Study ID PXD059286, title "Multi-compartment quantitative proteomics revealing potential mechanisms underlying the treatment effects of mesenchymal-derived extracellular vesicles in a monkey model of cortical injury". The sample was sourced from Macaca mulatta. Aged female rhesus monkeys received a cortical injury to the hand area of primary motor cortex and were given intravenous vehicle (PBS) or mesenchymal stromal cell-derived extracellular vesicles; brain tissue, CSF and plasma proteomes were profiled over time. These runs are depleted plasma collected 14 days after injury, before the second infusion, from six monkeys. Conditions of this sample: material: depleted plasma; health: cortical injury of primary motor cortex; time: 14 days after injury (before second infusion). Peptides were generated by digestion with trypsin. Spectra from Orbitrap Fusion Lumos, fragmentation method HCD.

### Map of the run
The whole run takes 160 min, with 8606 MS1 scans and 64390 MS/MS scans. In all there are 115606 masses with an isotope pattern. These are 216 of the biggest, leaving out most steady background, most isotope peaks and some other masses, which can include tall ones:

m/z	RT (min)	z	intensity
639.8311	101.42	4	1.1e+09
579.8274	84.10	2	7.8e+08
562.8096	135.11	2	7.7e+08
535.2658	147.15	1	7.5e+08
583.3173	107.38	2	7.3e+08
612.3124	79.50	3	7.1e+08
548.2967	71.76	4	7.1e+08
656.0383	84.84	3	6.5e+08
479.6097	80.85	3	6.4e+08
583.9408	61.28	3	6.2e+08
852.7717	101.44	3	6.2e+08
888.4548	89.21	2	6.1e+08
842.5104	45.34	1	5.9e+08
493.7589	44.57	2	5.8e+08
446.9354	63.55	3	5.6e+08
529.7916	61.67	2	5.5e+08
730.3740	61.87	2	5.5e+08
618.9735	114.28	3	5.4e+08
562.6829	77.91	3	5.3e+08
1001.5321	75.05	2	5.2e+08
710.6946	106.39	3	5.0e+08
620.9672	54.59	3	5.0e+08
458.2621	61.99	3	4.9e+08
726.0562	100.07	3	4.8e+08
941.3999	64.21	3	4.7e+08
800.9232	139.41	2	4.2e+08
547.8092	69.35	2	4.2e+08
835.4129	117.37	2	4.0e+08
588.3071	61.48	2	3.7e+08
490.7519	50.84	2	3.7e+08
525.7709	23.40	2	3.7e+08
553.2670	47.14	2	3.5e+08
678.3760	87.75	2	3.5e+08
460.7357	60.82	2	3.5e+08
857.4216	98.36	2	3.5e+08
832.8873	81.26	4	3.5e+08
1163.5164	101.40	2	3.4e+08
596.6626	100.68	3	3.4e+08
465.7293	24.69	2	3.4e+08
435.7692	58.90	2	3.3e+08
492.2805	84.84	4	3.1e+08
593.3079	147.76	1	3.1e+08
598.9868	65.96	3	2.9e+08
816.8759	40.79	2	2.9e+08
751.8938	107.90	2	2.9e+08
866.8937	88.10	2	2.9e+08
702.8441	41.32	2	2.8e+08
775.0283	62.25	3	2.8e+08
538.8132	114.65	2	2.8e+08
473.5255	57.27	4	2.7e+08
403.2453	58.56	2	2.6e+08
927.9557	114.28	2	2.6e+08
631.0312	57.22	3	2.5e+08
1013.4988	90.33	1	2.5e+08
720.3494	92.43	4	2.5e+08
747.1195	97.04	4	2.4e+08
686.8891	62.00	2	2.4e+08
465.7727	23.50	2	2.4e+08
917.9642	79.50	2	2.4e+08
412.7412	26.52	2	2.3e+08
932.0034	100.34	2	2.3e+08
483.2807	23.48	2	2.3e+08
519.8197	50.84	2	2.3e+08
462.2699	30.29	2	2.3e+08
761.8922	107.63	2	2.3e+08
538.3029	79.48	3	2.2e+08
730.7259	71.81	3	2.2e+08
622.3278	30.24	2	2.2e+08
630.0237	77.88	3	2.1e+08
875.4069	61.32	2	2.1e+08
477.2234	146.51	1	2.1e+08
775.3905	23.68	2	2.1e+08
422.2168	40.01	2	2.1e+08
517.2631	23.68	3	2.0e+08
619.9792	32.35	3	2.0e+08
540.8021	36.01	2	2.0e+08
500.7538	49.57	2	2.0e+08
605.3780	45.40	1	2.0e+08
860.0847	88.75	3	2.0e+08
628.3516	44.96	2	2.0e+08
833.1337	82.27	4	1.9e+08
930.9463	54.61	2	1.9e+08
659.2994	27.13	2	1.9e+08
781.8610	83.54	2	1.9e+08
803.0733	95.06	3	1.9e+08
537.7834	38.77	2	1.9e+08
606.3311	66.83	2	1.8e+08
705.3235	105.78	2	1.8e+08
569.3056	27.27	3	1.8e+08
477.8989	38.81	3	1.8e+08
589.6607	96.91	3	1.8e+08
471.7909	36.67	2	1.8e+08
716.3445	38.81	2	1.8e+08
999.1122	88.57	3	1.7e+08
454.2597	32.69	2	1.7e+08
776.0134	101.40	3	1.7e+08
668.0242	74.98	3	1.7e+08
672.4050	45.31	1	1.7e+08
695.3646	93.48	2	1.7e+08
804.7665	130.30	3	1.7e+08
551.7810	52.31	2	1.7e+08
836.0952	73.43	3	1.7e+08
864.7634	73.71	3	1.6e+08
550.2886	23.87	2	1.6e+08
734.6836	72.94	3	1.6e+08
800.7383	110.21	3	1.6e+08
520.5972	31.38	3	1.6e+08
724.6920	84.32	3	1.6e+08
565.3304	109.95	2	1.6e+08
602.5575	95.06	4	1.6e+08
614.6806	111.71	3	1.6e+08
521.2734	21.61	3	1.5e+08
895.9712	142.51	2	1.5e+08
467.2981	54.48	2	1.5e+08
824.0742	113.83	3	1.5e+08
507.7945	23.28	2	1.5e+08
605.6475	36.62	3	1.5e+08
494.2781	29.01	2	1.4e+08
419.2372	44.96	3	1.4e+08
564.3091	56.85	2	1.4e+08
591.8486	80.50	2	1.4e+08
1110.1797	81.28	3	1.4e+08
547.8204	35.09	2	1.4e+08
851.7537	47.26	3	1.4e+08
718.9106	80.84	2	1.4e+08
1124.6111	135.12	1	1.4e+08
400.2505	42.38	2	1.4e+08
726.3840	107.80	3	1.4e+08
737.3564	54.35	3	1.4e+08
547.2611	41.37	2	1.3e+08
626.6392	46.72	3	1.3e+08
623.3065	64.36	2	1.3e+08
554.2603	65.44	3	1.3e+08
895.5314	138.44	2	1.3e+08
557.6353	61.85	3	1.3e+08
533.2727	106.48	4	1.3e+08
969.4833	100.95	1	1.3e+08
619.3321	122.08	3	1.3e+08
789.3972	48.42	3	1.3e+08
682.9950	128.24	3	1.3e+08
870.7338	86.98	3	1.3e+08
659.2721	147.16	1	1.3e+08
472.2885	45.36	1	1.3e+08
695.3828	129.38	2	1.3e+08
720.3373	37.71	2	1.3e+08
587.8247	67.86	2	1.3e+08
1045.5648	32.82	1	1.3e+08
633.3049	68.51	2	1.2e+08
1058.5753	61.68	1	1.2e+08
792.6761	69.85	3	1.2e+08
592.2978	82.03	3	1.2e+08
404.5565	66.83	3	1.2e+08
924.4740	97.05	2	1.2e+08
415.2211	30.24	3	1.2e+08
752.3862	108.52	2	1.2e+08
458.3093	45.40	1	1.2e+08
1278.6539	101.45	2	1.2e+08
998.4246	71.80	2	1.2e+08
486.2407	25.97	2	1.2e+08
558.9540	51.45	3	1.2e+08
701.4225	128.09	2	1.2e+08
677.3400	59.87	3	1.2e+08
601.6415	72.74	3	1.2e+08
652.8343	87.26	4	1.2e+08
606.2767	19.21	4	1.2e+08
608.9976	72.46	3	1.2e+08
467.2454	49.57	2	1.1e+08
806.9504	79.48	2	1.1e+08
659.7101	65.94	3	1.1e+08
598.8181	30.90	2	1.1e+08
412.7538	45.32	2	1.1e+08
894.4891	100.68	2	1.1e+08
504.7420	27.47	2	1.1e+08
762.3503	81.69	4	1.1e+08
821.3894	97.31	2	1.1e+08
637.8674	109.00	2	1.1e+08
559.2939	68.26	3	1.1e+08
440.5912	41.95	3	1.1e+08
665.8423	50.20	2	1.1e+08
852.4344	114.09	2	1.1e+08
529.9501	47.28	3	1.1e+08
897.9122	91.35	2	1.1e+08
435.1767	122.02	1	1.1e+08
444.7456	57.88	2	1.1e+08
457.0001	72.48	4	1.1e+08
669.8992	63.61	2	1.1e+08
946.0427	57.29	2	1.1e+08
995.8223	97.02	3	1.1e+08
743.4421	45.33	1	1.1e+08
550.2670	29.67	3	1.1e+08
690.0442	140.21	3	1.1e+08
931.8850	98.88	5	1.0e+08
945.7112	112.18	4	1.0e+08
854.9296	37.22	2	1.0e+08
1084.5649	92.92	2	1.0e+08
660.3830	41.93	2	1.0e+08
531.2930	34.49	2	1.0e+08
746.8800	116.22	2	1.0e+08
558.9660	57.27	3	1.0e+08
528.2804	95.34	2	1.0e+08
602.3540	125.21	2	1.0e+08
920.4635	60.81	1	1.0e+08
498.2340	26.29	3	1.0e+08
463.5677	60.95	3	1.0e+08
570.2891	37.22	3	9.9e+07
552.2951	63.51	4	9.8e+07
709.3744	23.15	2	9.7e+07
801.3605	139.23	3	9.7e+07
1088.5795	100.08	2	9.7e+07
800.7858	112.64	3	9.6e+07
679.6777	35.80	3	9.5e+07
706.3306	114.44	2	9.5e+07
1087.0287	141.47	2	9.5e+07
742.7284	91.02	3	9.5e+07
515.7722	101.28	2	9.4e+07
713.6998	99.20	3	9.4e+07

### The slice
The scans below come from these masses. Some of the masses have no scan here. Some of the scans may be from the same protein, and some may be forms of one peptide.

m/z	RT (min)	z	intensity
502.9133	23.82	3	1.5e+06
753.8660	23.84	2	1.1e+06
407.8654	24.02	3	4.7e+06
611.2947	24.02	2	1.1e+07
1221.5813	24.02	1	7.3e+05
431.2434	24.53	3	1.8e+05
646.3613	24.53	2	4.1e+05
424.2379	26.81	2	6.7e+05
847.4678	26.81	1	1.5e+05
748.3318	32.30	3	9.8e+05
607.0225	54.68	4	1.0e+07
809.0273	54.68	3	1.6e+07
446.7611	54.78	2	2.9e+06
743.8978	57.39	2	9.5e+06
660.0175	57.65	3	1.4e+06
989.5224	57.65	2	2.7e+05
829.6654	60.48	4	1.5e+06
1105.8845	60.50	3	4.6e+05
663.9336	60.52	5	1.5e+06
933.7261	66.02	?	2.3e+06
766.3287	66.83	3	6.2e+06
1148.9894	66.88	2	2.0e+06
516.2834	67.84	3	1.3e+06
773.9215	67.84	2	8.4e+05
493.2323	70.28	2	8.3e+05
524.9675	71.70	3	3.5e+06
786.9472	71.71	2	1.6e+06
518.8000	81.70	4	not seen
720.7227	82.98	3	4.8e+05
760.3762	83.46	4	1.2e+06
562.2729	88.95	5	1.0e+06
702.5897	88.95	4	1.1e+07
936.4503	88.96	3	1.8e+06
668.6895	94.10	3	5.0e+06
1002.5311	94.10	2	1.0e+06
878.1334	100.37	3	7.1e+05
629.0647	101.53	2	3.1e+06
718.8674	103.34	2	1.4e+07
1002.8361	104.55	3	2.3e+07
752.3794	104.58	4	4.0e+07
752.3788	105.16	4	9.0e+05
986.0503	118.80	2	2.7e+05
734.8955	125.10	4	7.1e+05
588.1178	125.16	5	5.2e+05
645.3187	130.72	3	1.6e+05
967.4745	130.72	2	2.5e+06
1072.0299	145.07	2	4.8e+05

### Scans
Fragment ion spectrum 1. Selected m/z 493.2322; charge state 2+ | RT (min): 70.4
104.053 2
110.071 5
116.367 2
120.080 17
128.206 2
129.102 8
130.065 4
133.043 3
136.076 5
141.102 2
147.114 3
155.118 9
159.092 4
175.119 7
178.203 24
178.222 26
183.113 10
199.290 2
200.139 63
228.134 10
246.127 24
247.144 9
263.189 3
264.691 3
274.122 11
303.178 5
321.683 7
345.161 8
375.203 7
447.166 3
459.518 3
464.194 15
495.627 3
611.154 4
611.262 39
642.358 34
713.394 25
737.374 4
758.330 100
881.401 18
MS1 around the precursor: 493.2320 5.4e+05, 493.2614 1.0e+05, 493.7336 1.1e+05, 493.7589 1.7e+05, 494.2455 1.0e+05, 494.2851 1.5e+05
Putative peptide: NLFFC[Carbamidomethyl]ER (prob. 95%)
From: Cadherin-1 (CDH1, F7H4U0)
Peak annotations: 120.080 = immonium F, 133.043 = immonium C(cam), 175.119 = y1, 200.139 = a2, 228.134 = b2, 375.203 = b3, 447.166 = y3-NH3, 464.194 = y3, 611.262 = y4, 758.330 = y5
Probably mixed in: C[Carbamidomethyl]LAPLEGAR (2+), giving 274.122 = b2, 303.178 = y3, 345.161 = b3, 642.358 = y6, 713.394 = y7

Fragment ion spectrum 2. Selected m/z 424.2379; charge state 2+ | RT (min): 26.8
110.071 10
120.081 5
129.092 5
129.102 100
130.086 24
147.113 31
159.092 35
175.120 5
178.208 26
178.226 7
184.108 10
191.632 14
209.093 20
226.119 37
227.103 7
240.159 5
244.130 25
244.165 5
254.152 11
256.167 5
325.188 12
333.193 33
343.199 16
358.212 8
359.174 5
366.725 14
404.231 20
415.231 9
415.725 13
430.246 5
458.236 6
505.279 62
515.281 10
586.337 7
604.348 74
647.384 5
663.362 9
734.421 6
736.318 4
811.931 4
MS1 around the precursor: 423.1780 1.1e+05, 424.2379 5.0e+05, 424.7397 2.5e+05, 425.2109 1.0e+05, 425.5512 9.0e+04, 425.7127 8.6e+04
Putative peptide: DKVTAWK (prob. 99%)
From: Inter-alpha-trypsin inhibitor heavy chain H1 (ITIH1, F7GAT9)
Peak annotations: 129.102 = y1-H2O, 130.086 = y1-NH3, 147.113 = y1, 159.092 = immonium W, 226.119 = b2-H2O, 227.103 = b2-NH3, 244.130 = b2, 325.188 = b3-H2O, 333.193 = y2, 343.199 = b3, 358.212 = y6-NH3^2+, 359.174 = int TAW, 366.725 = y6^2+, 404.231 = y3, 415.231 = p-H2O^2+, 415.725 = p-NH3^2+, 505.279 = y4, 515.281 = b5, 586.337 = y5-H2O, 604.348 = y5

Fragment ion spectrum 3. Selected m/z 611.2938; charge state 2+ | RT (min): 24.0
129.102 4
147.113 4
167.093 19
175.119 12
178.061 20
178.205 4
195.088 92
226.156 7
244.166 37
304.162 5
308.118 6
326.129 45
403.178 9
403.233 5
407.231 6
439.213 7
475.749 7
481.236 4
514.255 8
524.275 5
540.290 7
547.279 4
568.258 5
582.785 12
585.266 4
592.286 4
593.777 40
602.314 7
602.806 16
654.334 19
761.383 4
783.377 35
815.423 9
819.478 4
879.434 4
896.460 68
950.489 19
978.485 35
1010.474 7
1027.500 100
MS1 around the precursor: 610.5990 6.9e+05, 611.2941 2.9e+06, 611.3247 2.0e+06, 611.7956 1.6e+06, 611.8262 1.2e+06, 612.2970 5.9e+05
Putative peptide: GHMLENHVER (prob. 99%)
From: Inter-alpha-trypsin inhibitor heavy chain H1 (ITIH1, F7GAT9)
Peak annotations: 167.093 = a2, 175.119 = y1, 195.088 = b2, 304.162 = y2, 308.118 = b3-H2O, 326.129 = b3, 403.233 = y3, 439.213 = b4, 514.255 = y8^2+, 540.290 = y4, 568.258 = b5, 582.785 = y9^2+, 654.334 = y5, 783.377 = y6, 879.434 = y7-NH3, 896.460 = y7, 1010.474 = y8-NH3, 1027.500 = y8
Probably mixed in: RMDKVGQYPK (2+), giving 147.113 = y1, 244.166 = y2, 403.178 = b3, 407.231 = y3, 815.423 = b7, 819.478 = y7, 978.485 = b8

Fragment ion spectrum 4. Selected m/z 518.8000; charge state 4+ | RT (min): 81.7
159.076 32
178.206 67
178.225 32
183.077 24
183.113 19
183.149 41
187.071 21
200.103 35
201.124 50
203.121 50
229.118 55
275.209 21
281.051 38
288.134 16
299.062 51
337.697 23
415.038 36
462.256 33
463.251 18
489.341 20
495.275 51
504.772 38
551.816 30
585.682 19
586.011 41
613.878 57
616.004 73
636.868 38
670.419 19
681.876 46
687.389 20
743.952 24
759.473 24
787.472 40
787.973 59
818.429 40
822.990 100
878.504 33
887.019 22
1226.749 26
Putative peptide: LDAQASFLPKELAAQTIKK (prob. 99%)
From: Inter-alpha-trypsin inhibitor heavy chain H1 (ITIH1, F7GAT9)
Peak annotations: 201.124 = a2, 229.118 = b2, 275.209 = y2, 489.341 = y4, 613.878 = y11^2+, 670.419 = y12^2+, 743.952 = y13^2+, 759.473 = y7, 787.472 = y14^2+, 787.973 = y14^2+ iso1, 822.990 = y15^2+, 878.504 = y16-NH3^2+, 887.019 = y16^2+, 1226.749 = y11

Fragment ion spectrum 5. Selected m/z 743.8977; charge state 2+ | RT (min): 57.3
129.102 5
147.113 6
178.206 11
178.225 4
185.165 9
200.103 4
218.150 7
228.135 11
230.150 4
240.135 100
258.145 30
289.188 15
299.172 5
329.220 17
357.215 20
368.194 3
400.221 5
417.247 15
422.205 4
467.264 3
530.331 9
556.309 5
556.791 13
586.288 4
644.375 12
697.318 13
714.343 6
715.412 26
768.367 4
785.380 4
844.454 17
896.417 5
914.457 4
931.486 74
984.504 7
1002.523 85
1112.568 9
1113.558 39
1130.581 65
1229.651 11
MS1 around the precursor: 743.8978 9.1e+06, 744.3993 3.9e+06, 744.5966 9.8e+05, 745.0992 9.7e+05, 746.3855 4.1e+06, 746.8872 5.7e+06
Putative peptide: GSLVQASEANLQAAK (prob. 99%)
From: Inter-alpha-trypsin inhibitor heavy chain H1 (ITIH1, F7GAT9)
Peak annotations: 129.102 = y1-H2O, 147.113 = y1, 200.103 = int QA, 218.150 = y2, 228.135 = int VQ, 230.150 = a3, 240.135 = b3-H2O, 258.145 = b3, 289.188 = y3, 299.172 = int VQA, 329.220 = a4, 357.215 = b4, 400.221 = y4-NH3, 417.247 = y4, 467.264 = b5-H2O, 530.331 = y5, 556.309 = b6, 556.791 = y11-H2O^2+, 644.375 = y6, 715.412 = y7, 844.454 = y8, 914.457 = y9-NH3, 931.486 = y9, 984.504 = y10-H2O, 1002.523 = y10, 1112.568 = y11-H2O, 1113.558 = y11-NH3, 1130.581 = y11, 1229.651 = y12

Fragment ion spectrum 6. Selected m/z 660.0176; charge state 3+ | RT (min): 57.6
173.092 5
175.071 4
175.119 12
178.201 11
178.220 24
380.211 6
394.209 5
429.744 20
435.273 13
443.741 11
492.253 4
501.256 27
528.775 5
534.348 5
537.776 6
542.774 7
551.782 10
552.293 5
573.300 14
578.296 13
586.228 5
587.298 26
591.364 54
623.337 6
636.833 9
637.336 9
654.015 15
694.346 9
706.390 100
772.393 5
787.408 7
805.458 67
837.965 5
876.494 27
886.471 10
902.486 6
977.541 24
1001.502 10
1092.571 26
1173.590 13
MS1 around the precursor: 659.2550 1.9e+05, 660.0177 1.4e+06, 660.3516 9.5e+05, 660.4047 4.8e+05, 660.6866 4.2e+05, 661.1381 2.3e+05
Putative peptide: SSEKRQAVDTAVDGVFIR (prob. 99%)
From: Inter-alpha-trypsin inhibitor heavy chain H1 (ITIH1, F7GAT9)
Peak annotations: 173.092 = int TA, 175.071 = b2, 175.119 = y1, 394.209 = b7^2+, 429.744 = y8-H2O^2+, 435.273 = y3, 443.741 = b8^2+, 492.253 = b9-H2O^2+, 501.256 = b9^2+, 534.348 = y4, 542.774 = b10-H2O^2+, 551.782 = b10^2+, 578.296 = b11-H2O^2+, 587.298 = b11^2+, 591.364 = y5, 636.833 = b12^2+, 637.336 = b12^2+ iso1, 654.015 = p-H2O^3+, 694.346 = b13^2+, 706.390 = y6, 772.393 = b15^2+, 787.408 = b7, 805.458 = y7, 837.965 = y15^2+, 876.494 = y8, 886.471 = b8, 902.486 = y16^2+, 977.541 = y9, 1001.502 = b9, 1092.571 = y10, 1173.590 = b11

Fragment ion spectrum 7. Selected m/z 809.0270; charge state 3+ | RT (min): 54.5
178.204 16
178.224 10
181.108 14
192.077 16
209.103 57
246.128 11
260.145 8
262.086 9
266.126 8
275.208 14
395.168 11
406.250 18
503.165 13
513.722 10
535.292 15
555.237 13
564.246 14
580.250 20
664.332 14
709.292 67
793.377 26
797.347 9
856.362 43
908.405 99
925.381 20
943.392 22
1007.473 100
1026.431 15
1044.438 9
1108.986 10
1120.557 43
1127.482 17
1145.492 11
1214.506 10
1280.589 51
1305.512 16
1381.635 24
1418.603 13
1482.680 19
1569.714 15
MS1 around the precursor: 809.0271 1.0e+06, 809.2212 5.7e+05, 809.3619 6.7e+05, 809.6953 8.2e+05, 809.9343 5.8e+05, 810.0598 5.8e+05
Putative peptide: AHGEGQEFSTTC[Carbamidomethyl]LVDEEEMKK (prob. 99%)
From: Inter-alpha-trypsin inhibitor heavy chain H1 (ITIH1, F7GAT9)
Peak annotations: 181.108 = a2, 209.103 = b2, 260.145 = int MK, 262.086 = int TC[Carbamidomethyl], 266.126 = b3, 275.208 = y2, 395.168 = b4, 406.250 = y3, 503.165 = int DEEE, 513.722 = b10-H2O^2+, 535.292 = y4, 564.246 = b11-H2O^2+, 580.250 = b6, 664.332 = y5, 709.292 = b7, 793.377 = y6, 856.362 = b8, 908.405 = y7, 925.381 = b9-H2O, 943.392 = b9, 1007.473 = y8, 1026.431 = b10-H2O, 1044.438 = b10, 1108.986 = y19^2+, 1120.557 = y9, 1127.482 = b11-H2O, 1145.492 = b11, 1280.589 = y10, 1305.512 = b12, 1381.635 = y11, 1418.603 = b13, 1482.680 = y12, 1569.714 = y13

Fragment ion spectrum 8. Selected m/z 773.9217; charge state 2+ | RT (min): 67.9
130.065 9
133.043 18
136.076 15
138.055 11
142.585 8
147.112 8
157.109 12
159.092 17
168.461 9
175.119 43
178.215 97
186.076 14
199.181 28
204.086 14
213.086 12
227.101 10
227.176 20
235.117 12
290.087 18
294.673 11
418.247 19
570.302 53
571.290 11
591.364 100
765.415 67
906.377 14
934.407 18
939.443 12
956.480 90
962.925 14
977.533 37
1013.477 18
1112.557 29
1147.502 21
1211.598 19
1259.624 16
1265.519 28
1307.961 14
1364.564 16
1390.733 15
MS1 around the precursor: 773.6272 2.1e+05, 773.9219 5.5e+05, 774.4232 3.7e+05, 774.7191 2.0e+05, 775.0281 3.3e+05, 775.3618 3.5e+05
Relative to scan 6, this peptide measures about 431.20 Da lighter. Shared peaks include scan 6's y1, y5 and y9. Shifted by that mass: that scan's b9 to 570.302 (b5 here).
Putative peptide: RQAVDTAVDGVFIR (prob. 90%)
From: Inter-alpha-trypsin inhibitor heavy chain H1 (ITIH1, F7GAT9)
Peak annotations: 157.109 = y1-H2O, 175.119 = y1, 418.247 = y3-NH3, 570.302 = b5, 591.364 = y5, 765.415 = p-NH3^2+, 939.443 = b9-NH3, 956.480 = b9, 977.533 = y9, 1112.557 = b11, 1259.624 = b12, 1390.733 = y13

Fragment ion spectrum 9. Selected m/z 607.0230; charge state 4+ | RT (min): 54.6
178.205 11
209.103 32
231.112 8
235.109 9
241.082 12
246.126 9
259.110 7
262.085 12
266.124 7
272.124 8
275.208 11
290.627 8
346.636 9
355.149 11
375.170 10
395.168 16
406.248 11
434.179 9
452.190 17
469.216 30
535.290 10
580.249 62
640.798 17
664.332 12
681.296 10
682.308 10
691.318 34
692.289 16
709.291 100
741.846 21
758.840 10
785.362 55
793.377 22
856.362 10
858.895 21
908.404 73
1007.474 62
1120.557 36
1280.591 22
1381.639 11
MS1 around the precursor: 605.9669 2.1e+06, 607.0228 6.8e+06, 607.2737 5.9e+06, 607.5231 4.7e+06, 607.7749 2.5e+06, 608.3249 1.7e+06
Same neutral mass as scan 7, in a different charge state and at about the same time. Shared peaks include scan 7's y4, y5, y6, y7, y8, y9, y10 and y11.
Putative peptide: AHGEGQEFSTTC[Carbamidomethyl]LVDEEEMKK (prob. 99%)
From: Inter-alpha-trypsin inhibitor heavy chain H1 (ITIH1, F7GAT9)
Peak annotations: 209.103 = b2, 235.109 = int FS, 262.085 = int TC[Carbamidomethyl], 266.124 = b3, 275.208 = y2, 290.627 = b6^2+, 346.636 = b7-NH3^2+, 355.149 = b7^2+, 375.170 = int TC[Carbamidomethyl]L, 395.168 = b4, 406.248 = y3, 434.179 = b5-H2O, 452.190 = b5, 535.290 = y4, 580.249 = b6, 640.798 = y10^2+, 664.332 = y5, 681.296 = a7, 691.318 = y11^2+, 709.291 = b7, 741.846 = y12^2+, 785.362 = y13^2+, 793.377 = y6, 856.362 = b8, 858.895 = y14^2+, 908.404 = y7, 1007.474 = y8, 1120.557 = y9, 1280.591 = y10, 1381.639 = y11

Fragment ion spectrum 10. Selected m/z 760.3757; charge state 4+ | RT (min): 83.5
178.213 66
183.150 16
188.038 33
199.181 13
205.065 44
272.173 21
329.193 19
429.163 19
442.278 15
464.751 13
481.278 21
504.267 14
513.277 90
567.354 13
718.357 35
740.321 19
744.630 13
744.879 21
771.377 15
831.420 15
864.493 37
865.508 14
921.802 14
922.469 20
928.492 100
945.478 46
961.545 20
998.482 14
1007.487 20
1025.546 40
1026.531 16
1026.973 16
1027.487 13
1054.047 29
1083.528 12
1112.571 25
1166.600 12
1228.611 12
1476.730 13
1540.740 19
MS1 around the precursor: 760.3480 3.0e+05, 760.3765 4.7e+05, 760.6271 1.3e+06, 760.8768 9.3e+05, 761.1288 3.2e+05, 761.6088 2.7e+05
Putative peptide: GM[Oxidation]ADQDGLKPIIDKPSEDSPPLEM[Oxidation]LGPR (prob. 90%)
From: Inter-alpha-trypsin inhibitor heavy chain H1 (ITIH1, F7GAT9)
Peak annotations: 205.065 = b2, 272.173 = y2, 329.193 = y3, 429.163 = int PSED, 442.278 = y4, 464.751 = y8^2+, 481.278 = y9-CH4SO^2+, 504.267 = y9-H2O^2+, 513.277 = y9^2+, 567.354 = int PIIDK, 718.357 = y6, 740.321 = b8-CH4SO, 864.493 = y8-CH4SO, 921.802 = y25^3+, 928.492 = y8, 945.478 = y26^3+, 961.545 = y9-CH4SO, 1025.546 = y9, 1054.047 = y19^2+, 1112.571 = y10, 1476.730 = y14-CH4SO, 1540.740 = y14

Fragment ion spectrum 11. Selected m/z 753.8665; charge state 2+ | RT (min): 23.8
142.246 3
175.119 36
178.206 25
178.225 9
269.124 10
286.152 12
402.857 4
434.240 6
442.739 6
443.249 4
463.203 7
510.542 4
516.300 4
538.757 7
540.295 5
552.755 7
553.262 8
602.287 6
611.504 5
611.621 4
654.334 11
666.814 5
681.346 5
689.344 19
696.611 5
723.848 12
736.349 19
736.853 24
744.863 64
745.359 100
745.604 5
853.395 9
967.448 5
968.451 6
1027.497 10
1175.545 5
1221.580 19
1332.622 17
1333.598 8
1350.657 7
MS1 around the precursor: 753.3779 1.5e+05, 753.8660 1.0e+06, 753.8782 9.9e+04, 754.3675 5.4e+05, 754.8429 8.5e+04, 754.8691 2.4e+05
Against scan 3, this peptide measures about 285.15 Da heavier. The peaks in common include scan 3's y1, y4, y5 and y8. Shifted by that mass: scan 3's b5 to 853.395 (b7 here).
Putative peptide: ERGHMLENHVER (prob. 99%)
From: Inter-alpha-trypsin inhibitor heavy chain H1 (ITIH1, F7GAT9)
Peak annotations: 175.119 = y1, 269.124 = b2-NH3, 286.152 = b2, 463.203 = b4-NH3, 540.295 = y4, 552.755 = b9^2+, 553.262 = b9^2+ iso1, 602.287 = b10^2+, 654.334 = y5, 666.814 = b11^2+, 689.344 = y11^2+, 744.863 = p-H2O^2+, 745.359 = p-NH3^2+, 853.395 = b7, 967.448 = b8, 968.451 = b8 iso1, 1027.497 = y8, 1221.580 = y10, 1332.622 = b11

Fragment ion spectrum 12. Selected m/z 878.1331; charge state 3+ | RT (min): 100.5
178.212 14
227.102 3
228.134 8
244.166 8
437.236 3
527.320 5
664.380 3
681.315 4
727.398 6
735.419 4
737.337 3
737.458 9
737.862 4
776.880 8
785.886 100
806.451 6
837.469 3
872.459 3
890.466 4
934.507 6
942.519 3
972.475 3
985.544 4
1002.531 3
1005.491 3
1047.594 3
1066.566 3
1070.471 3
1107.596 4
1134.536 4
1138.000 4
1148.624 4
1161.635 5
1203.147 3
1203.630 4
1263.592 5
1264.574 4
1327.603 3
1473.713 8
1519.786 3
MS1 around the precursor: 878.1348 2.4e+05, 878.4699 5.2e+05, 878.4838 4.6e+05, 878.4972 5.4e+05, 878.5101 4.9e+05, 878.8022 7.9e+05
Putative peptide: VQSWKGSLVQASEANLQAAKDFVR (prob. 90%)
From: Inter-alpha-trypsin inhibitor heavy chain H1 (ITIH1, F7GAT9)
Peak annotations: 228.134 = b2, 664.380 = y5, 735.419 = y6, 806.451 = y7, 872.459 = p-NH3^3+, 934.507 = y8, 985.544 = b9, 1002.531 = y19^2+, 1047.594 = y9, 1066.566 = y20^2+, 1161.635 = y10, 1203.147 = y22^2+, 1519.786 = y14
Probably mixed in: LAPPLEEDYPELGSPK (2+), giving 244.166 = y2, 727.398 = y7, 890.466 = y8, 1005.491 = y9, 1134.536 = y10, 1473.713 = y13

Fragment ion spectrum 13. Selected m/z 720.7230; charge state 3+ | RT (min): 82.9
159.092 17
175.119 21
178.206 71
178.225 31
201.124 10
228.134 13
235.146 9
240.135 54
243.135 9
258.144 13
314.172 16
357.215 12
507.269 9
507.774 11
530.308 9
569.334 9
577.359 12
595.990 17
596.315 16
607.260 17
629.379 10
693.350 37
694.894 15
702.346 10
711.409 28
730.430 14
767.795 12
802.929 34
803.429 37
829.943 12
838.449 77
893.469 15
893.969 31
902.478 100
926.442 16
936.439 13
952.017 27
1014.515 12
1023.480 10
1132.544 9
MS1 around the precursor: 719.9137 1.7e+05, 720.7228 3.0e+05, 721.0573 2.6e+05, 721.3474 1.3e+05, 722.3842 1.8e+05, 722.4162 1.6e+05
Putative peptide: GSLVQASEANLQAAKDFVRR (prob. 90%)
From: Inter-alpha-trypsin inhibitor heavy chain H1 (ITIH1, F7GAT9)
Peak annotations: 175.119 = y1, 201.124 = int SL, 228.134 = int VQ, 240.135 = b3-H2O, 258.144 = b3, 357.215 = b4, 577.359 = y4, 694.894 = y12^2+, 802.929 = y14^2+, 803.429 = y14^2+ iso1, 829.943 = y15-NH3^2+, 838.449 = y15^2+, 893.469 = y16-H2O^2+, 893.969 = y16-NH3^2+, 902.478 = y16^2+, 952.017 = y17^2+

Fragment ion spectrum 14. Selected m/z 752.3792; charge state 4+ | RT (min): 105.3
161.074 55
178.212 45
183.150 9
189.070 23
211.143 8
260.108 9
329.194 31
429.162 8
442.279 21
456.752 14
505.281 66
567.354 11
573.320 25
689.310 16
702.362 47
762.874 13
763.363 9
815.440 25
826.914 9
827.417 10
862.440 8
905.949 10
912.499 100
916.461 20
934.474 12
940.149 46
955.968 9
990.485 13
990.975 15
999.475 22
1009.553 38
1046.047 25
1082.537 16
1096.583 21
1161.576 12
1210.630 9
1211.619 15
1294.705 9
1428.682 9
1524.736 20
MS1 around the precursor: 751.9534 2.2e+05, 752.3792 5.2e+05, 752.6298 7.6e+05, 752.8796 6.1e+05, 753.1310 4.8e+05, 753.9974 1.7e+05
Putative peptide: GMADQDGLKPIIDKPSEDSPPLEMLGPR (prob. 99%)
From: Inter-alpha-trypsin inhibitor heavy chain H1 (ITIH1, F7GAT9)
Peak annotations: 161.074 = a2, 183.150 = int PI-CO, 189.070 = b2, 211.143 = int PI, 260.108 = b3, 329.194 = y3, 429.162 = int PSED, 442.279 = y4, 456.752 = y8^2+, 505.281 = y9^2+, 567.354 = int PIIDK, 573.320 = y5, 702.362 = y6, 762.874 = y14^2+, 815.440 = y7, 826.914 = y15^2+, 827.417 = y15^2+ iso1, 912.499 = y8, 916.461 = y25^3+, 940.149 = y26^3+, 955.968 = b18^2+, 990.485 = b19-H2O^2+, 990.975 = b19-NH3^2+, 999.475 = b19^2+, 1009.553 = y9, 1046.047 = y19^2+, 1096.583 = y10, 1211.619 = y11, 1524.736 = y14

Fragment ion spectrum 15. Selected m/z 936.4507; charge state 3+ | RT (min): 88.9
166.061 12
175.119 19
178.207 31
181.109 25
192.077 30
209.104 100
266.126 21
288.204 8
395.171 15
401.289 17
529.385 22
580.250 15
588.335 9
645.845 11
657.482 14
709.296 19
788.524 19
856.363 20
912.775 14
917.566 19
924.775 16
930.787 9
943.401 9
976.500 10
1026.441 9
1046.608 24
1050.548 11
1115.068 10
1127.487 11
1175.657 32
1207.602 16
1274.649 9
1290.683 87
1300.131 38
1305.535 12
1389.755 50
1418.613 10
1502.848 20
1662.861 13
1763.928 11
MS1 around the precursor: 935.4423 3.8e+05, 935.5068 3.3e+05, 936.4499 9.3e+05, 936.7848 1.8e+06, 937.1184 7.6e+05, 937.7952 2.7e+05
Compared with scan 9, this peptide measures about 382.27 Da heavier. Recurring here: scan 9's b2, b3, b4, b6, b7 and b8. Moved by the same mass: that scan's y2 to 657.482 (y5 here), y3 to 788.524 (y6 here), y4 to 917.566 (y7 here), y5 to 1046.608 (y8 here), y6 to 1175.657 (y9 here).
Putative peptide: AHGEGQEFSTTC[Carbamidomethyl]LVDEEEMKKLLR (prob. 99%)
From: Inter-alpha-trypsin inhibitor heavy chain H1 (ITIH1, F7GAT9)
Peak annotations: 175.119 = y1, 181.109 = a2, 209.104 = b2, 266.126 = b3, 288.204 = y2, 395.171 = b4, 401.289 = y3, 529.385 = y4, 580.250 = b6, 588.335 = y9^2+, 645.845 = y10^2+, 657.482 = y5, 709.296 = b7, 788.524 = y6, 856.363 = b8, 912.775 = y23^3+, 917.566 = y7, 930.787 = p-NH3^3+, 943.401 = b9, 976.500 = y16^2+, 1026.441 = b10-H2O, 1046.608 = y8, 1127.487 = b11-H2O, 1175.657 = y9, 1290.683 = y10, 1300.131 = y22^2+, 1305.535 = b12, 1389.755 = y11, 1418.613 = b13, 1502.848 = y12, 1662.861 = y13, 1763.928 = y14

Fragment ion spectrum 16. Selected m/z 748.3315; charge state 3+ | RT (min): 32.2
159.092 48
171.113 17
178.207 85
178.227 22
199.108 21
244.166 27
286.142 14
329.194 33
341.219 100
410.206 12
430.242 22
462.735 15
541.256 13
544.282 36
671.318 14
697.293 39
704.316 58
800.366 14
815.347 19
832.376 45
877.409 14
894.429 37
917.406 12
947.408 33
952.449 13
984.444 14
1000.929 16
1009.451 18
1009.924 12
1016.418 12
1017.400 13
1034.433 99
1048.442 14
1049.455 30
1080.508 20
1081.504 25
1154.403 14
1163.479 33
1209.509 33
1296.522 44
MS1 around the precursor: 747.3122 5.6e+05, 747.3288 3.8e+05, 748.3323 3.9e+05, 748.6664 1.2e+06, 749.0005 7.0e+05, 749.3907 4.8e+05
Putative peptide: AGPP[Oxidation]AP[Oxidation]KGDAWESDQC[Carbamidomethyl]NTGPR (prob. 50%) or AGP[Oxidation]PAP[Oxidation]KGDAWESDQC[Carbamidomethyl]NTGPR (prob. 15%)
The fragments leave the site open.
From: Ficolin 2 (LOC100427524, A0A5F8AQE9), if the peptide is right
Peak annotations, taking the likeliest candidate: 159.092 = immonium W, 329.194 = y3, 410.206 = b5, 430.242 = y4, 544.282 = y5, 671.318 = int P[Oxidation]KGDAW, 704.316 = y6, 815.347 = y7-NH3, 832.376 = y7, 877.409 = b10-NH3, 894.429 = b10, 917.406 = y16^2+, 947.408 = y8, 1000.929 = y18-NH3^2+, 1009.451 = y18^2+, 1016.418 = y9-H2O, 1017.400 = y9-NH3, 1034.433 = y9, 1049.455 = y19-NH3^2+, 1080.508 = b11, 1081.504 = b11 iso1, 1163.479 = y10

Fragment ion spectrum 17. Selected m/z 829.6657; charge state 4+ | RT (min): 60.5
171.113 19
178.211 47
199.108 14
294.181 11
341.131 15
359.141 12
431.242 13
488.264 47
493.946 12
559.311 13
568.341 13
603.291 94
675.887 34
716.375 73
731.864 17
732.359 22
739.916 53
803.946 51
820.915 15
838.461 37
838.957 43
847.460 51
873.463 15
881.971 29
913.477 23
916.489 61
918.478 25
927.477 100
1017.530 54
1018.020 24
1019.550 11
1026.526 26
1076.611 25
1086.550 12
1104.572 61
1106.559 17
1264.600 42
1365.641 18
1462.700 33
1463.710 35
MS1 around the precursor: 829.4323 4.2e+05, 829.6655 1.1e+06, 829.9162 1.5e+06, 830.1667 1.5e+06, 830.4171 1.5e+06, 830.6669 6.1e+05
Putative peptide: KGHVLFRPTVSQQQSC[Carbamidomethyl]PTC[Carbamidomethyl]STSLLN[Deamidated]GHFK (prob. 99%)
From: Inter-alpha-trypsin inhibitor heavy chain H1 (ITIH1, F7GAT9)
Peak annotations: 171.113 = int PT-CO, 199.108 = int PT, 294.181 = y2, 341.131 = int C[Carbamidomethyl]PT-H2O, 359.141 = int C[Carbamidomethyl]PT, 431.242 = y3, 488.264 = y4, 568.341 = b10^2+, 603.291 = y5, 675.887 = b12^2+, 716.375 = y6, 739.916 = b13^2+, 803.946 = b14^2+, 838.461 = b15-H2O^2+, 838.957 = b15-NH3^2+, 847.460 = b15^2+, 916.489 = y8, 918.478 = b16-H2O^2+, 927.477 = b16^2+, 1017.530 = y9, 1018.020 = b18-NH3^2+, 1026.526 = b18^2+, 1086.550 = y10-H2O, 1104.572 = y10, 1264.600 = y11, 1365.641 = y12, 1462.700 = y13, 1463.710 = y13 iso1

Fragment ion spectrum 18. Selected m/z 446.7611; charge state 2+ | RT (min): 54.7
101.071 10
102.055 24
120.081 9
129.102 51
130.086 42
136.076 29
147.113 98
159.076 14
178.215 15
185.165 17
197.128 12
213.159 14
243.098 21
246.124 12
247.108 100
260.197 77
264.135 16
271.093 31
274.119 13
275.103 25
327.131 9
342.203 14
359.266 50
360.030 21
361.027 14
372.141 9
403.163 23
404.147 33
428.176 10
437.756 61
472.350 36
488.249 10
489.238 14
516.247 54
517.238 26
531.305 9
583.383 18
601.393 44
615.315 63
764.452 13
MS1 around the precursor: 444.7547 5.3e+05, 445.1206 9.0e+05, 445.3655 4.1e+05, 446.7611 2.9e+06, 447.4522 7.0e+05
Putative peptide: QYEIVIK (prob. 99%)
From: Inter-alpha-trypsin inhibitor heavy chain H1 (ITIH1, F7GAT9)
Peak annotations: 101.071 = a1, 102.055 = immonium E, 129.102 = y1-H2O, 130.086 = y1-NH3, 136.076 = immonium Y, 147.113 = y1, 185.165 = int IV-CO, 213.159 = int IV, 260.197 = y2, 264.135 = a2, 274.119 = b2-H2O, 275.103 = b2-NH3, 342.203 = int EIV, 359.266 = y3, 403.163 = b3-H2O, 404.147 = b3-NH3, 437.756 = p-H2O^2+, 472.350 = y4, 516.247 = b4-H2O, 583.383 = y5-H2O, 601.393 = y5, 615.315 = b5-H2O, 764.452 = y6

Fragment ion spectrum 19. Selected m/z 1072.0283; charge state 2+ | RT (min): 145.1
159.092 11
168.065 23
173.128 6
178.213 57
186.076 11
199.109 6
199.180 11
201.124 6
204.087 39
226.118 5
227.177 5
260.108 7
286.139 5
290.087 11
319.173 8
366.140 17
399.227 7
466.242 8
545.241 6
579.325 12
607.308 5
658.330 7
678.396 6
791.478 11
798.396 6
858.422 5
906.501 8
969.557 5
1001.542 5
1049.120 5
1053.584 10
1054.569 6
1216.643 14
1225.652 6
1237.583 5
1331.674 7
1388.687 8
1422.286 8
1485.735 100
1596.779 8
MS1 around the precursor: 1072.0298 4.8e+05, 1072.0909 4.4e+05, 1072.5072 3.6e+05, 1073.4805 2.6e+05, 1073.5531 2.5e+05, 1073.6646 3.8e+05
Putative peptide: ILGDMQPGDYFDLVLFGSR (prob. 99%)
From: Inter-alpha-trypsin inhibitor heavy chain H1 (ITIH1, F7GAT9)
Peak annotations: 199.180 = a2, 226.118 = int QP, 227.177 = b2, 260.108 = int MQ, 286.139 = int LGD, 319.173 = y3, 399.227 = b4, 466.242 = y4, 579.325 = y5, 658.330 = b6, 678.396 = y6, 791.478 = y7, 798.396 = y14-H2O^2+, 906.501 = y8, 1053.584 = y9, 1216.643 = y10, 1331.674 = y11, 1388.687 = y12, 1485.735 = y13, 1596.779 = y14-NH3

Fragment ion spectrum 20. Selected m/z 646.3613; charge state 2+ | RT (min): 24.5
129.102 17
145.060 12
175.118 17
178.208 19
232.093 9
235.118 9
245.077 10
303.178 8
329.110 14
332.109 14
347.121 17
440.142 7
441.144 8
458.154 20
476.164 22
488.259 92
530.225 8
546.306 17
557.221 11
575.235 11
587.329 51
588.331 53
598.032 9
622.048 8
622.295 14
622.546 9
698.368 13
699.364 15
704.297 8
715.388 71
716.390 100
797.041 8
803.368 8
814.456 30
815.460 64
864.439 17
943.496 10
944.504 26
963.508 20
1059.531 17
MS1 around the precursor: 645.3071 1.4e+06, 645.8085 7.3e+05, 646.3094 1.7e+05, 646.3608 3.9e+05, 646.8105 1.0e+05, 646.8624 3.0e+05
Putative peptide: SLKVNC[Carbamidomethyl]KVTSR (prob. 90%)
From: Inter-alpha-trypsin inhibitor heavy chain H1 (ITIH1, F7GAT9)
Peak annotations: 175.118 = y1, 546.306 = y9^2+, 864.439 = y7, 963.508 = y8
Probably mixed in: SGSDEVQVGQQR (2+), giving 145.060 = b2, 232.093 = b3, 303.178 = y2, 347.121 = b4, 476.164 = b5, 488.259 = y4, 575.235 = b6, 587.329 = y5, 715.388 = y6, 814.456 = y7, 943.496 = y8

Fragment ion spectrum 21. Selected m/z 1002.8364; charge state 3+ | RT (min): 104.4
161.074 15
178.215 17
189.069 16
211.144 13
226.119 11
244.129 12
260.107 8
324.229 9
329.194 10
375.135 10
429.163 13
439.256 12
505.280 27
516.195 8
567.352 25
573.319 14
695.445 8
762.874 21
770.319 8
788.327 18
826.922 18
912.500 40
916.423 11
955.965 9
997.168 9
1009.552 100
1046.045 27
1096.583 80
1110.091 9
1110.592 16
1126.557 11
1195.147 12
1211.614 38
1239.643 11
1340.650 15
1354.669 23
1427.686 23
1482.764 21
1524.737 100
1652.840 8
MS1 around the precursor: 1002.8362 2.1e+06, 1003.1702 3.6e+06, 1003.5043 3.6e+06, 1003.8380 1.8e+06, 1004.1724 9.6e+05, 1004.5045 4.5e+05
Same neutral mass as scan 14, in a different charge state. The peaks in common include scan 14's y9, y9^2+, y10, y11, y14, y14^2+, y15^2+ and y19^2+.
Putative peptide: GMADQDGLKPIIDKPSEDSPPLEMLGPR (prob. 99%)
From: Inter-alpha-trypsin inhibitor heavy chain H1 (ITIH1, F7GAT9)
Peak annotations: 161.074 = a2, 189.069 = b2, 211.144 = int PI, 244.129 = int DK, 260.107 = b3, 324.229 = int PII, 329.194 = y3, 375.135 = b4, 429.163 = int PSED, 439.256 = int PIID, 505.280 = y9^2+, 516.195 = int PSEDS, 567.352 = int PIIDK, 573.319 = y5, 762.874 = y14^2+, 770.319 = b8-H2O, 788.327 = b8, 826.922 = y15^2+, 912.500 = y8, 916.423 = b9, 955.965 = b18^2+, 997.168 = p-NH3^3+, 1009.552 = y9, 1046.045 = y19^2+, 1096.583 = y10, 1110.091 = y20^2+, 1110.592 = y20^2+ iso1, 1126.557 = b11, 1195.147 = y22^2+, 1211.614 = y11, 1239.643 = b12, 1340.650 = y12, 1354.669 = b13, 1427.686 = y13, 1482.764 = b14, 1524.737 = y14, 1652.840 = y15

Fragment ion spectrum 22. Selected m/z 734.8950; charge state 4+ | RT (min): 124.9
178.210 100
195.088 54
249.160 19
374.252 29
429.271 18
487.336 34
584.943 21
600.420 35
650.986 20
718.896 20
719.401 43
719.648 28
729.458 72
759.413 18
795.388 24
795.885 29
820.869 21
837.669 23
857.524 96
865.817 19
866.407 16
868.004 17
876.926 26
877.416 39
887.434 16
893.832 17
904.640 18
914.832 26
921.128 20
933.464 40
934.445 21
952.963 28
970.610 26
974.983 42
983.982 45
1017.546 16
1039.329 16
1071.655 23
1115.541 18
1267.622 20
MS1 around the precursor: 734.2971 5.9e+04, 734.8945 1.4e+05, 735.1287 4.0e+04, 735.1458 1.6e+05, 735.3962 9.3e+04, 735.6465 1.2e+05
Putative peptide: GHM[Oxidation]LENHVERLWAYLTIQELLAKR (prob. 90%)
From: Inter-alpha-trypsin inhibitor heavy chain H1 (ITIH1, F7GAT9)
Peak annotations: 195.088 = b2, 374.252 = y3, 429.271 = y7^2+, 487.336 = y4, 584.943 = b14^3+, 600.420 = y5, 718.896 = p-CH4SO^4+, 729.458 = y6, 795.388 = b13^2+, 795.885 = b13^2+ iso1, 857.524 = y7, 865.817 = y21^3+, 876.926 = b14^2+, 914.832 = y22^3+, 933.464 = b15^2+, 970.610 = y8, 974.983 = b16-H2O^2+, 983.982 = b16^2+, 1071.655 = y9

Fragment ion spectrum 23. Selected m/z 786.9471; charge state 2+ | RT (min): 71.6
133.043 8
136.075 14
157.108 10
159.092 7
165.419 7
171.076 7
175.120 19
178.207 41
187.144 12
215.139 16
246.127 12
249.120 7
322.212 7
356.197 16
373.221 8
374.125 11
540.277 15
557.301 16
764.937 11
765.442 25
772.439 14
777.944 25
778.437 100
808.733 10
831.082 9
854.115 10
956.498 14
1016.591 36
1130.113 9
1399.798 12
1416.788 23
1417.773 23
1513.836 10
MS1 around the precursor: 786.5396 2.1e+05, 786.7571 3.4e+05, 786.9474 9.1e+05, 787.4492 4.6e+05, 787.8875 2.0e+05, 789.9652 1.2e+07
Putative peptide: RTFVLSALQPSPTR (prob. 90%)
From: Inter-alpha-trypsin inhibitor heavy chain H1 (ITIH1, F7GAT9)
Peak annotations: 157.108 = y1-H2O, 175.120 = y1, 356.197 = y3-NH3, 373.221 = y3, 540.277 = y5-NH3, 557.301 = y5, 777.944 = p-H2O^2+, 778.437 = p-NH3^2+, 1016.591 = b9, 1416.788 = y13

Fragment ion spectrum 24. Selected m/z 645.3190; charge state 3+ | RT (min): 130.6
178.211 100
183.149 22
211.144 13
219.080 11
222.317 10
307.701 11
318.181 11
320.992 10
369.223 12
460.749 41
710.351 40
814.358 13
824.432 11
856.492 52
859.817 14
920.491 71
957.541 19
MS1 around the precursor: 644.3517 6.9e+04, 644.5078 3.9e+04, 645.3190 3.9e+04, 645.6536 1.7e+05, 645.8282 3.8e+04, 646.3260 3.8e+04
Putative peptide: MSLDYGFVTPLTSM[Oxidation]SIR (prob. 90%)
From: Inter-alpha-trypsin inhibitor heavy chain H1 (ITIH1, F7GAT9)
Peak annotations: 219.080 = b2, 460.749 = y8^2+, 710.351 = y6, 856.492 = y8-CH4SO, 920.491 = y8, 957.541 = y9-CH4SO

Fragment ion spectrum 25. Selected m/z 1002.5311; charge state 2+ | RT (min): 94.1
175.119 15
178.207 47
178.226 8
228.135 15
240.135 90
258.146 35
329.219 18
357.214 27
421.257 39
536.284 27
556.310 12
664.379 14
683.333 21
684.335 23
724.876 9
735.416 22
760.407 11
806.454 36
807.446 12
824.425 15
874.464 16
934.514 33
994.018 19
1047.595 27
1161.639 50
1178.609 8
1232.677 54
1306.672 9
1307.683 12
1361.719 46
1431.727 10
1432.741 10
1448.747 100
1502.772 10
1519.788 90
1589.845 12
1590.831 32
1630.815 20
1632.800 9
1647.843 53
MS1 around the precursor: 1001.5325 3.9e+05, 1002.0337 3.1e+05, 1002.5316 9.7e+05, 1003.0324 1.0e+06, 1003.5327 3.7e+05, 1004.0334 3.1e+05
Relative to scan 13, this peptide measures about 156.10 Da lighter. Recurring here: that scan's b3, b4 and y1. Shifted by that mass, divided by the ion's charge: scan 13's y4 to 421.257 (y3 here), y14^2+ to 724.876 (y13^2+ here), y16^2+ to 824.425 (y15^2+ here).
Putative peptide: GSLVQASEANLQAAKDFVR (prob. 99%)
From: Inter-alpha-trypsin inhibitor heavy chain H1 (ITIH1, F7GAT9)
Peak annotations: 175.119 = y1, 228.135 = int VQ, 240.135 = b3-H2O, 258.146 = b3, 329.219 = a4, 357.214 = b4, 421.257 = y3, 536.284 = y4, 556.310 = b6, 664.379 = y5, 724.876 = y13^2+, 735.416 = y6, 806.454 = y7, 824.425 = y15^2+, 934.514 = y8, 994.018 = p-NH3^2+, 1047.595 = y9, 1161.639 = y10, 1232.677 = y11, 1361.719 = y12, 1431.727 = y13-NH3, 1432.741 = y13-NH3 iso1, 1448.747 = y13, 1502.772 = y14-NH3, 1519.788 = y14, 1630.815 = y15-NH3, 1647.843 = y15

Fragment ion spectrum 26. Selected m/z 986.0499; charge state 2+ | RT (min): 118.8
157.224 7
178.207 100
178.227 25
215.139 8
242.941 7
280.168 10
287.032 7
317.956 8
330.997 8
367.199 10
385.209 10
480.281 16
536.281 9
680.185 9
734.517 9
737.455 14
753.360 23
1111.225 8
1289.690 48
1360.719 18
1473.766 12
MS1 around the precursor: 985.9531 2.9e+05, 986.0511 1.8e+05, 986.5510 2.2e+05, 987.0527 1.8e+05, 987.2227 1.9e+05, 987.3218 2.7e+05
Putative peptide: SPVTLLAPVINLPEEHNK (prob. 60%)
From: Lipopolysaccharide-binding protein (LBP, F6T094), if the peptide is right
Peak annotations: 367.199 = b4-H2O, 385.209 = b4, 480.281 = b5-H2O, 753.360 = y6, 1289.690 = y11, 1360.719 = y12

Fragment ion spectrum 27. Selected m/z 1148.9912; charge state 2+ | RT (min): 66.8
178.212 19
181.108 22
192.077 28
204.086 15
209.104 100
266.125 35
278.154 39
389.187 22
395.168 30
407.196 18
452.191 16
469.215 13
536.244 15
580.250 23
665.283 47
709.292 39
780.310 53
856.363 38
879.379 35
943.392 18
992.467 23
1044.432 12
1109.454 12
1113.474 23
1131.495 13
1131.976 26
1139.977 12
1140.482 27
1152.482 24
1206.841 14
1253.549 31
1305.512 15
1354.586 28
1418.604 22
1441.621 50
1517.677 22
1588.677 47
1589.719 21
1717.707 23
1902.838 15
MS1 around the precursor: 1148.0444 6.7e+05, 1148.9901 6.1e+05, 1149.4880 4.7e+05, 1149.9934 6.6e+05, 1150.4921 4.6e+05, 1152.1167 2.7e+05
Compared with scan 7, the neutral mass is about 128.09 Da lighter. Shared peaks include that scan's b4, b6, b7, b8, b9, b10, b12 and b13. Moved by the same mass: scan 7's y3 to 278.154 (y2 here), y4 to 407.196 (y3 here), y5 to 536.244 (y4 here), y6 to 665.283 (y5 here), y7 to 780.310 (y6 here).
Putative peptide: AHGEGQEFSTTC[Carbamidomethyl]LVDEEEMK (prob. 99%)
From: Inter-alpha-trypsin inhibitor heavy chain H1 (ITIH1, F7GAT9)
Peak annotations: 181.108 = a2, 209.104 = b2, 266.125 = b3, 278.154 = y2, 389.187 = y3-H2O, 395.168 = b4, 407.196 = y3, 452.191 = b5, 536.244 = y4, 580.250 = b6, 665.283 = y5, 709.292 = b7, 780.310 = y6, 856.363 = b8, 879.379 = y7, 943.392 = b9, 992.467 = y8, 1044.432 = b10, 1113.474 = y19^2+, 1139.977 = p-H2O^2+, 1140.482 = p-NH3^2+, 1152.482 = y9, 1253.549 = y10, 1305.512 = b12, 1354.586 = y11, 1418.604 = b13, 1441.621 = y12, 1517.677 = b14, 1588.677 = y13

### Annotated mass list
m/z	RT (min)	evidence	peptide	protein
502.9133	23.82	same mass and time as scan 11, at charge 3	ERGHMLENHVER	ITIH1
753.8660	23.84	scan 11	ERGHMLENHVER	ITIH1
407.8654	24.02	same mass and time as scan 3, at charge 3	GHMLENHVER	ITIH1
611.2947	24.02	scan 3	GHMLENHVER	ITIH1
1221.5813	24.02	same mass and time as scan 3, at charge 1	GHMLENHVER	ITIH1
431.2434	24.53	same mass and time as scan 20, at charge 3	SLKVNC[Carbamidomethyl]KVTSR	ITIH1
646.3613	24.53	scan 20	SLKVNC[Carbamidomethyl]KVTSR	ITIH1
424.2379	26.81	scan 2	DKVTAWK	ITIH1
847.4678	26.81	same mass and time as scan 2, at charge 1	DKVTAWK	ITIH1
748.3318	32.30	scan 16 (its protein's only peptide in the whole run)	AGPP[Oxidation]AP[Oxidation]KGDAWESDQC[Carbamidomethyl]NTGPR (uncertain)	Ficolin 2 (A0A5F8AQE9), if the peptide is right (rests on one peptide)
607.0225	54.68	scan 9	AHGEGQEFSTTC[Carbamidomethyl]LVDEEEMKK	ITIH1
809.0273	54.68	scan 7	AHGEGQEFSTTC[Carbamidomethyl]LVDEEEMKK	ITIH1
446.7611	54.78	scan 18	QYEIVIK	ITIH1
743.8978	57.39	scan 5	GSLVQASEANLQAAK	ITIH1
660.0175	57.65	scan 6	SSEKRQAVDTAVDGVFIR	ITIH1
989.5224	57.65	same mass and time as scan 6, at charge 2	SSEKRQAVDTAVDGVFIR	ITIH1
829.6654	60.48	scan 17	KGHVLFRPTVSQQQSC[Carbamidomethyl]PTC[Carbamidomethyl]STSLLN[Deamidated]GHFK	ITIH1
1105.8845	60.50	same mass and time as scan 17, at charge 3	KGHVLFRPTVSQQQSC[Carbamidomethyl]PTC[Carbamidomethyl]STSLLN[Deamidated]GHFK	ITIH1
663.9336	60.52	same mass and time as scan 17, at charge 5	KGHVLFRPTVSQQQSC[Carbamidomethyl]PTC[Carbamidomethyl]STSLLN[Deamidated]GHFK	ITIH1
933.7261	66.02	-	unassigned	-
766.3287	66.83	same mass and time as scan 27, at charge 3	AHGEGQEFSTTC[Carbamidomethyl]LVDEEEMK	ITIH1
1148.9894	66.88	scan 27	AHGEGQEFSTTC[Carbamidomethyl]LVDEEEMK	ITIH1
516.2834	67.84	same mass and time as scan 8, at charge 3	RQAVDTAVDGVFIR	ITIH1
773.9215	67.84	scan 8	RQAVDTAVDGVFIR	ITIH1
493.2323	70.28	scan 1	NLFFC[Carbamidomethyl]ER	CDH1
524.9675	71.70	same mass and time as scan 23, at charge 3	RTFVLSALQPSPTR	ITIH1
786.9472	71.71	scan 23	RTFVLSALQPSPTR	ITIH1
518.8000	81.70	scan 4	LDAQASFLPKELAAQTIKK	ITIH1
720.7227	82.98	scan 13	GSLVQASEANLQAAKDFVRR	ITIH1
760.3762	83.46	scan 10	GM[Oxidation]ADQDGLKPIIDKPSEDSPPLEM[Oxidation]LGPR	ITIH1
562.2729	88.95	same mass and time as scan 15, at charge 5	AHGEGQEFSTTC[Carbamidomethyl]LVDEEEMKKLLR	ITIH1
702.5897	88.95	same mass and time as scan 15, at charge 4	AHGEGQEFSTTC[Carbamidomethyl]LVDEEEMKKLLR	ITIH1
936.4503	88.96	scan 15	AHGEGQEFSTTC[Carbamidomethyl]LVDEEEMKKLLR	ITIH1
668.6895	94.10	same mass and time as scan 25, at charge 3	GSLVQASEANLQAAKDFVR	ITIH1
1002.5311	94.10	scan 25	GSLVQASEANLQAAKDFVR	ITIH1
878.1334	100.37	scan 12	VQSWKGSLVQASEANLQAAKDFVR	ITIH1
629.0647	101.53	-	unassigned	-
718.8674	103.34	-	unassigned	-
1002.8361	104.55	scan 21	GMADQDGLKPIIDKPSEDSPPLEMLGPR	ITIH1
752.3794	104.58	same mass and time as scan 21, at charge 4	GMADQDGLKPIIDKPSEDSPPLEMLGPR	ITIH1
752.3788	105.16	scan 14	GMADQDGLKPIIDKPSEDSPPLEMLGPR	ITIH1
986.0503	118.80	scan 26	SPVTLLAPVINLPEEHNK (uncertain)	LBP, if the peptide is right
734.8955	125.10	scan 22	GHM[Oxidation]LENHVERLWAYLTIQELLAKR	ITIH1
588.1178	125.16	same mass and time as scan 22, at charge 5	GHM[Oxidation]LENHVERLWAYLTIQELLAKR	ITIH1
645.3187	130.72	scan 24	MSLDYGFVTPLTSM[Oxidation]SIR	ITIH1
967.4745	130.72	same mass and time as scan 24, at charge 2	MSLDYGFVTPLTSM[Oxidation]SIR	ITIH1
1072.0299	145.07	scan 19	ILGDMQPGDYFDLVLFGSR	ITIH1

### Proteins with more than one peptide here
- Scans 2, 3, 4, 5, 6, 7, 8, 9, 10, 11, 12, 13, 14, 15, 17, 18, 19, 20, 21, 22, 23, 24, 25 and 27: 21 peptides of Inter-alpha-trypsin inhibitor heavy chain H1 (ITIH1, F7GAT9). These scans cover residues 37-65, 115-121, 174-180, 205-223, 229-257, 318-361, 529-578 and 596-654 of its 911 residues.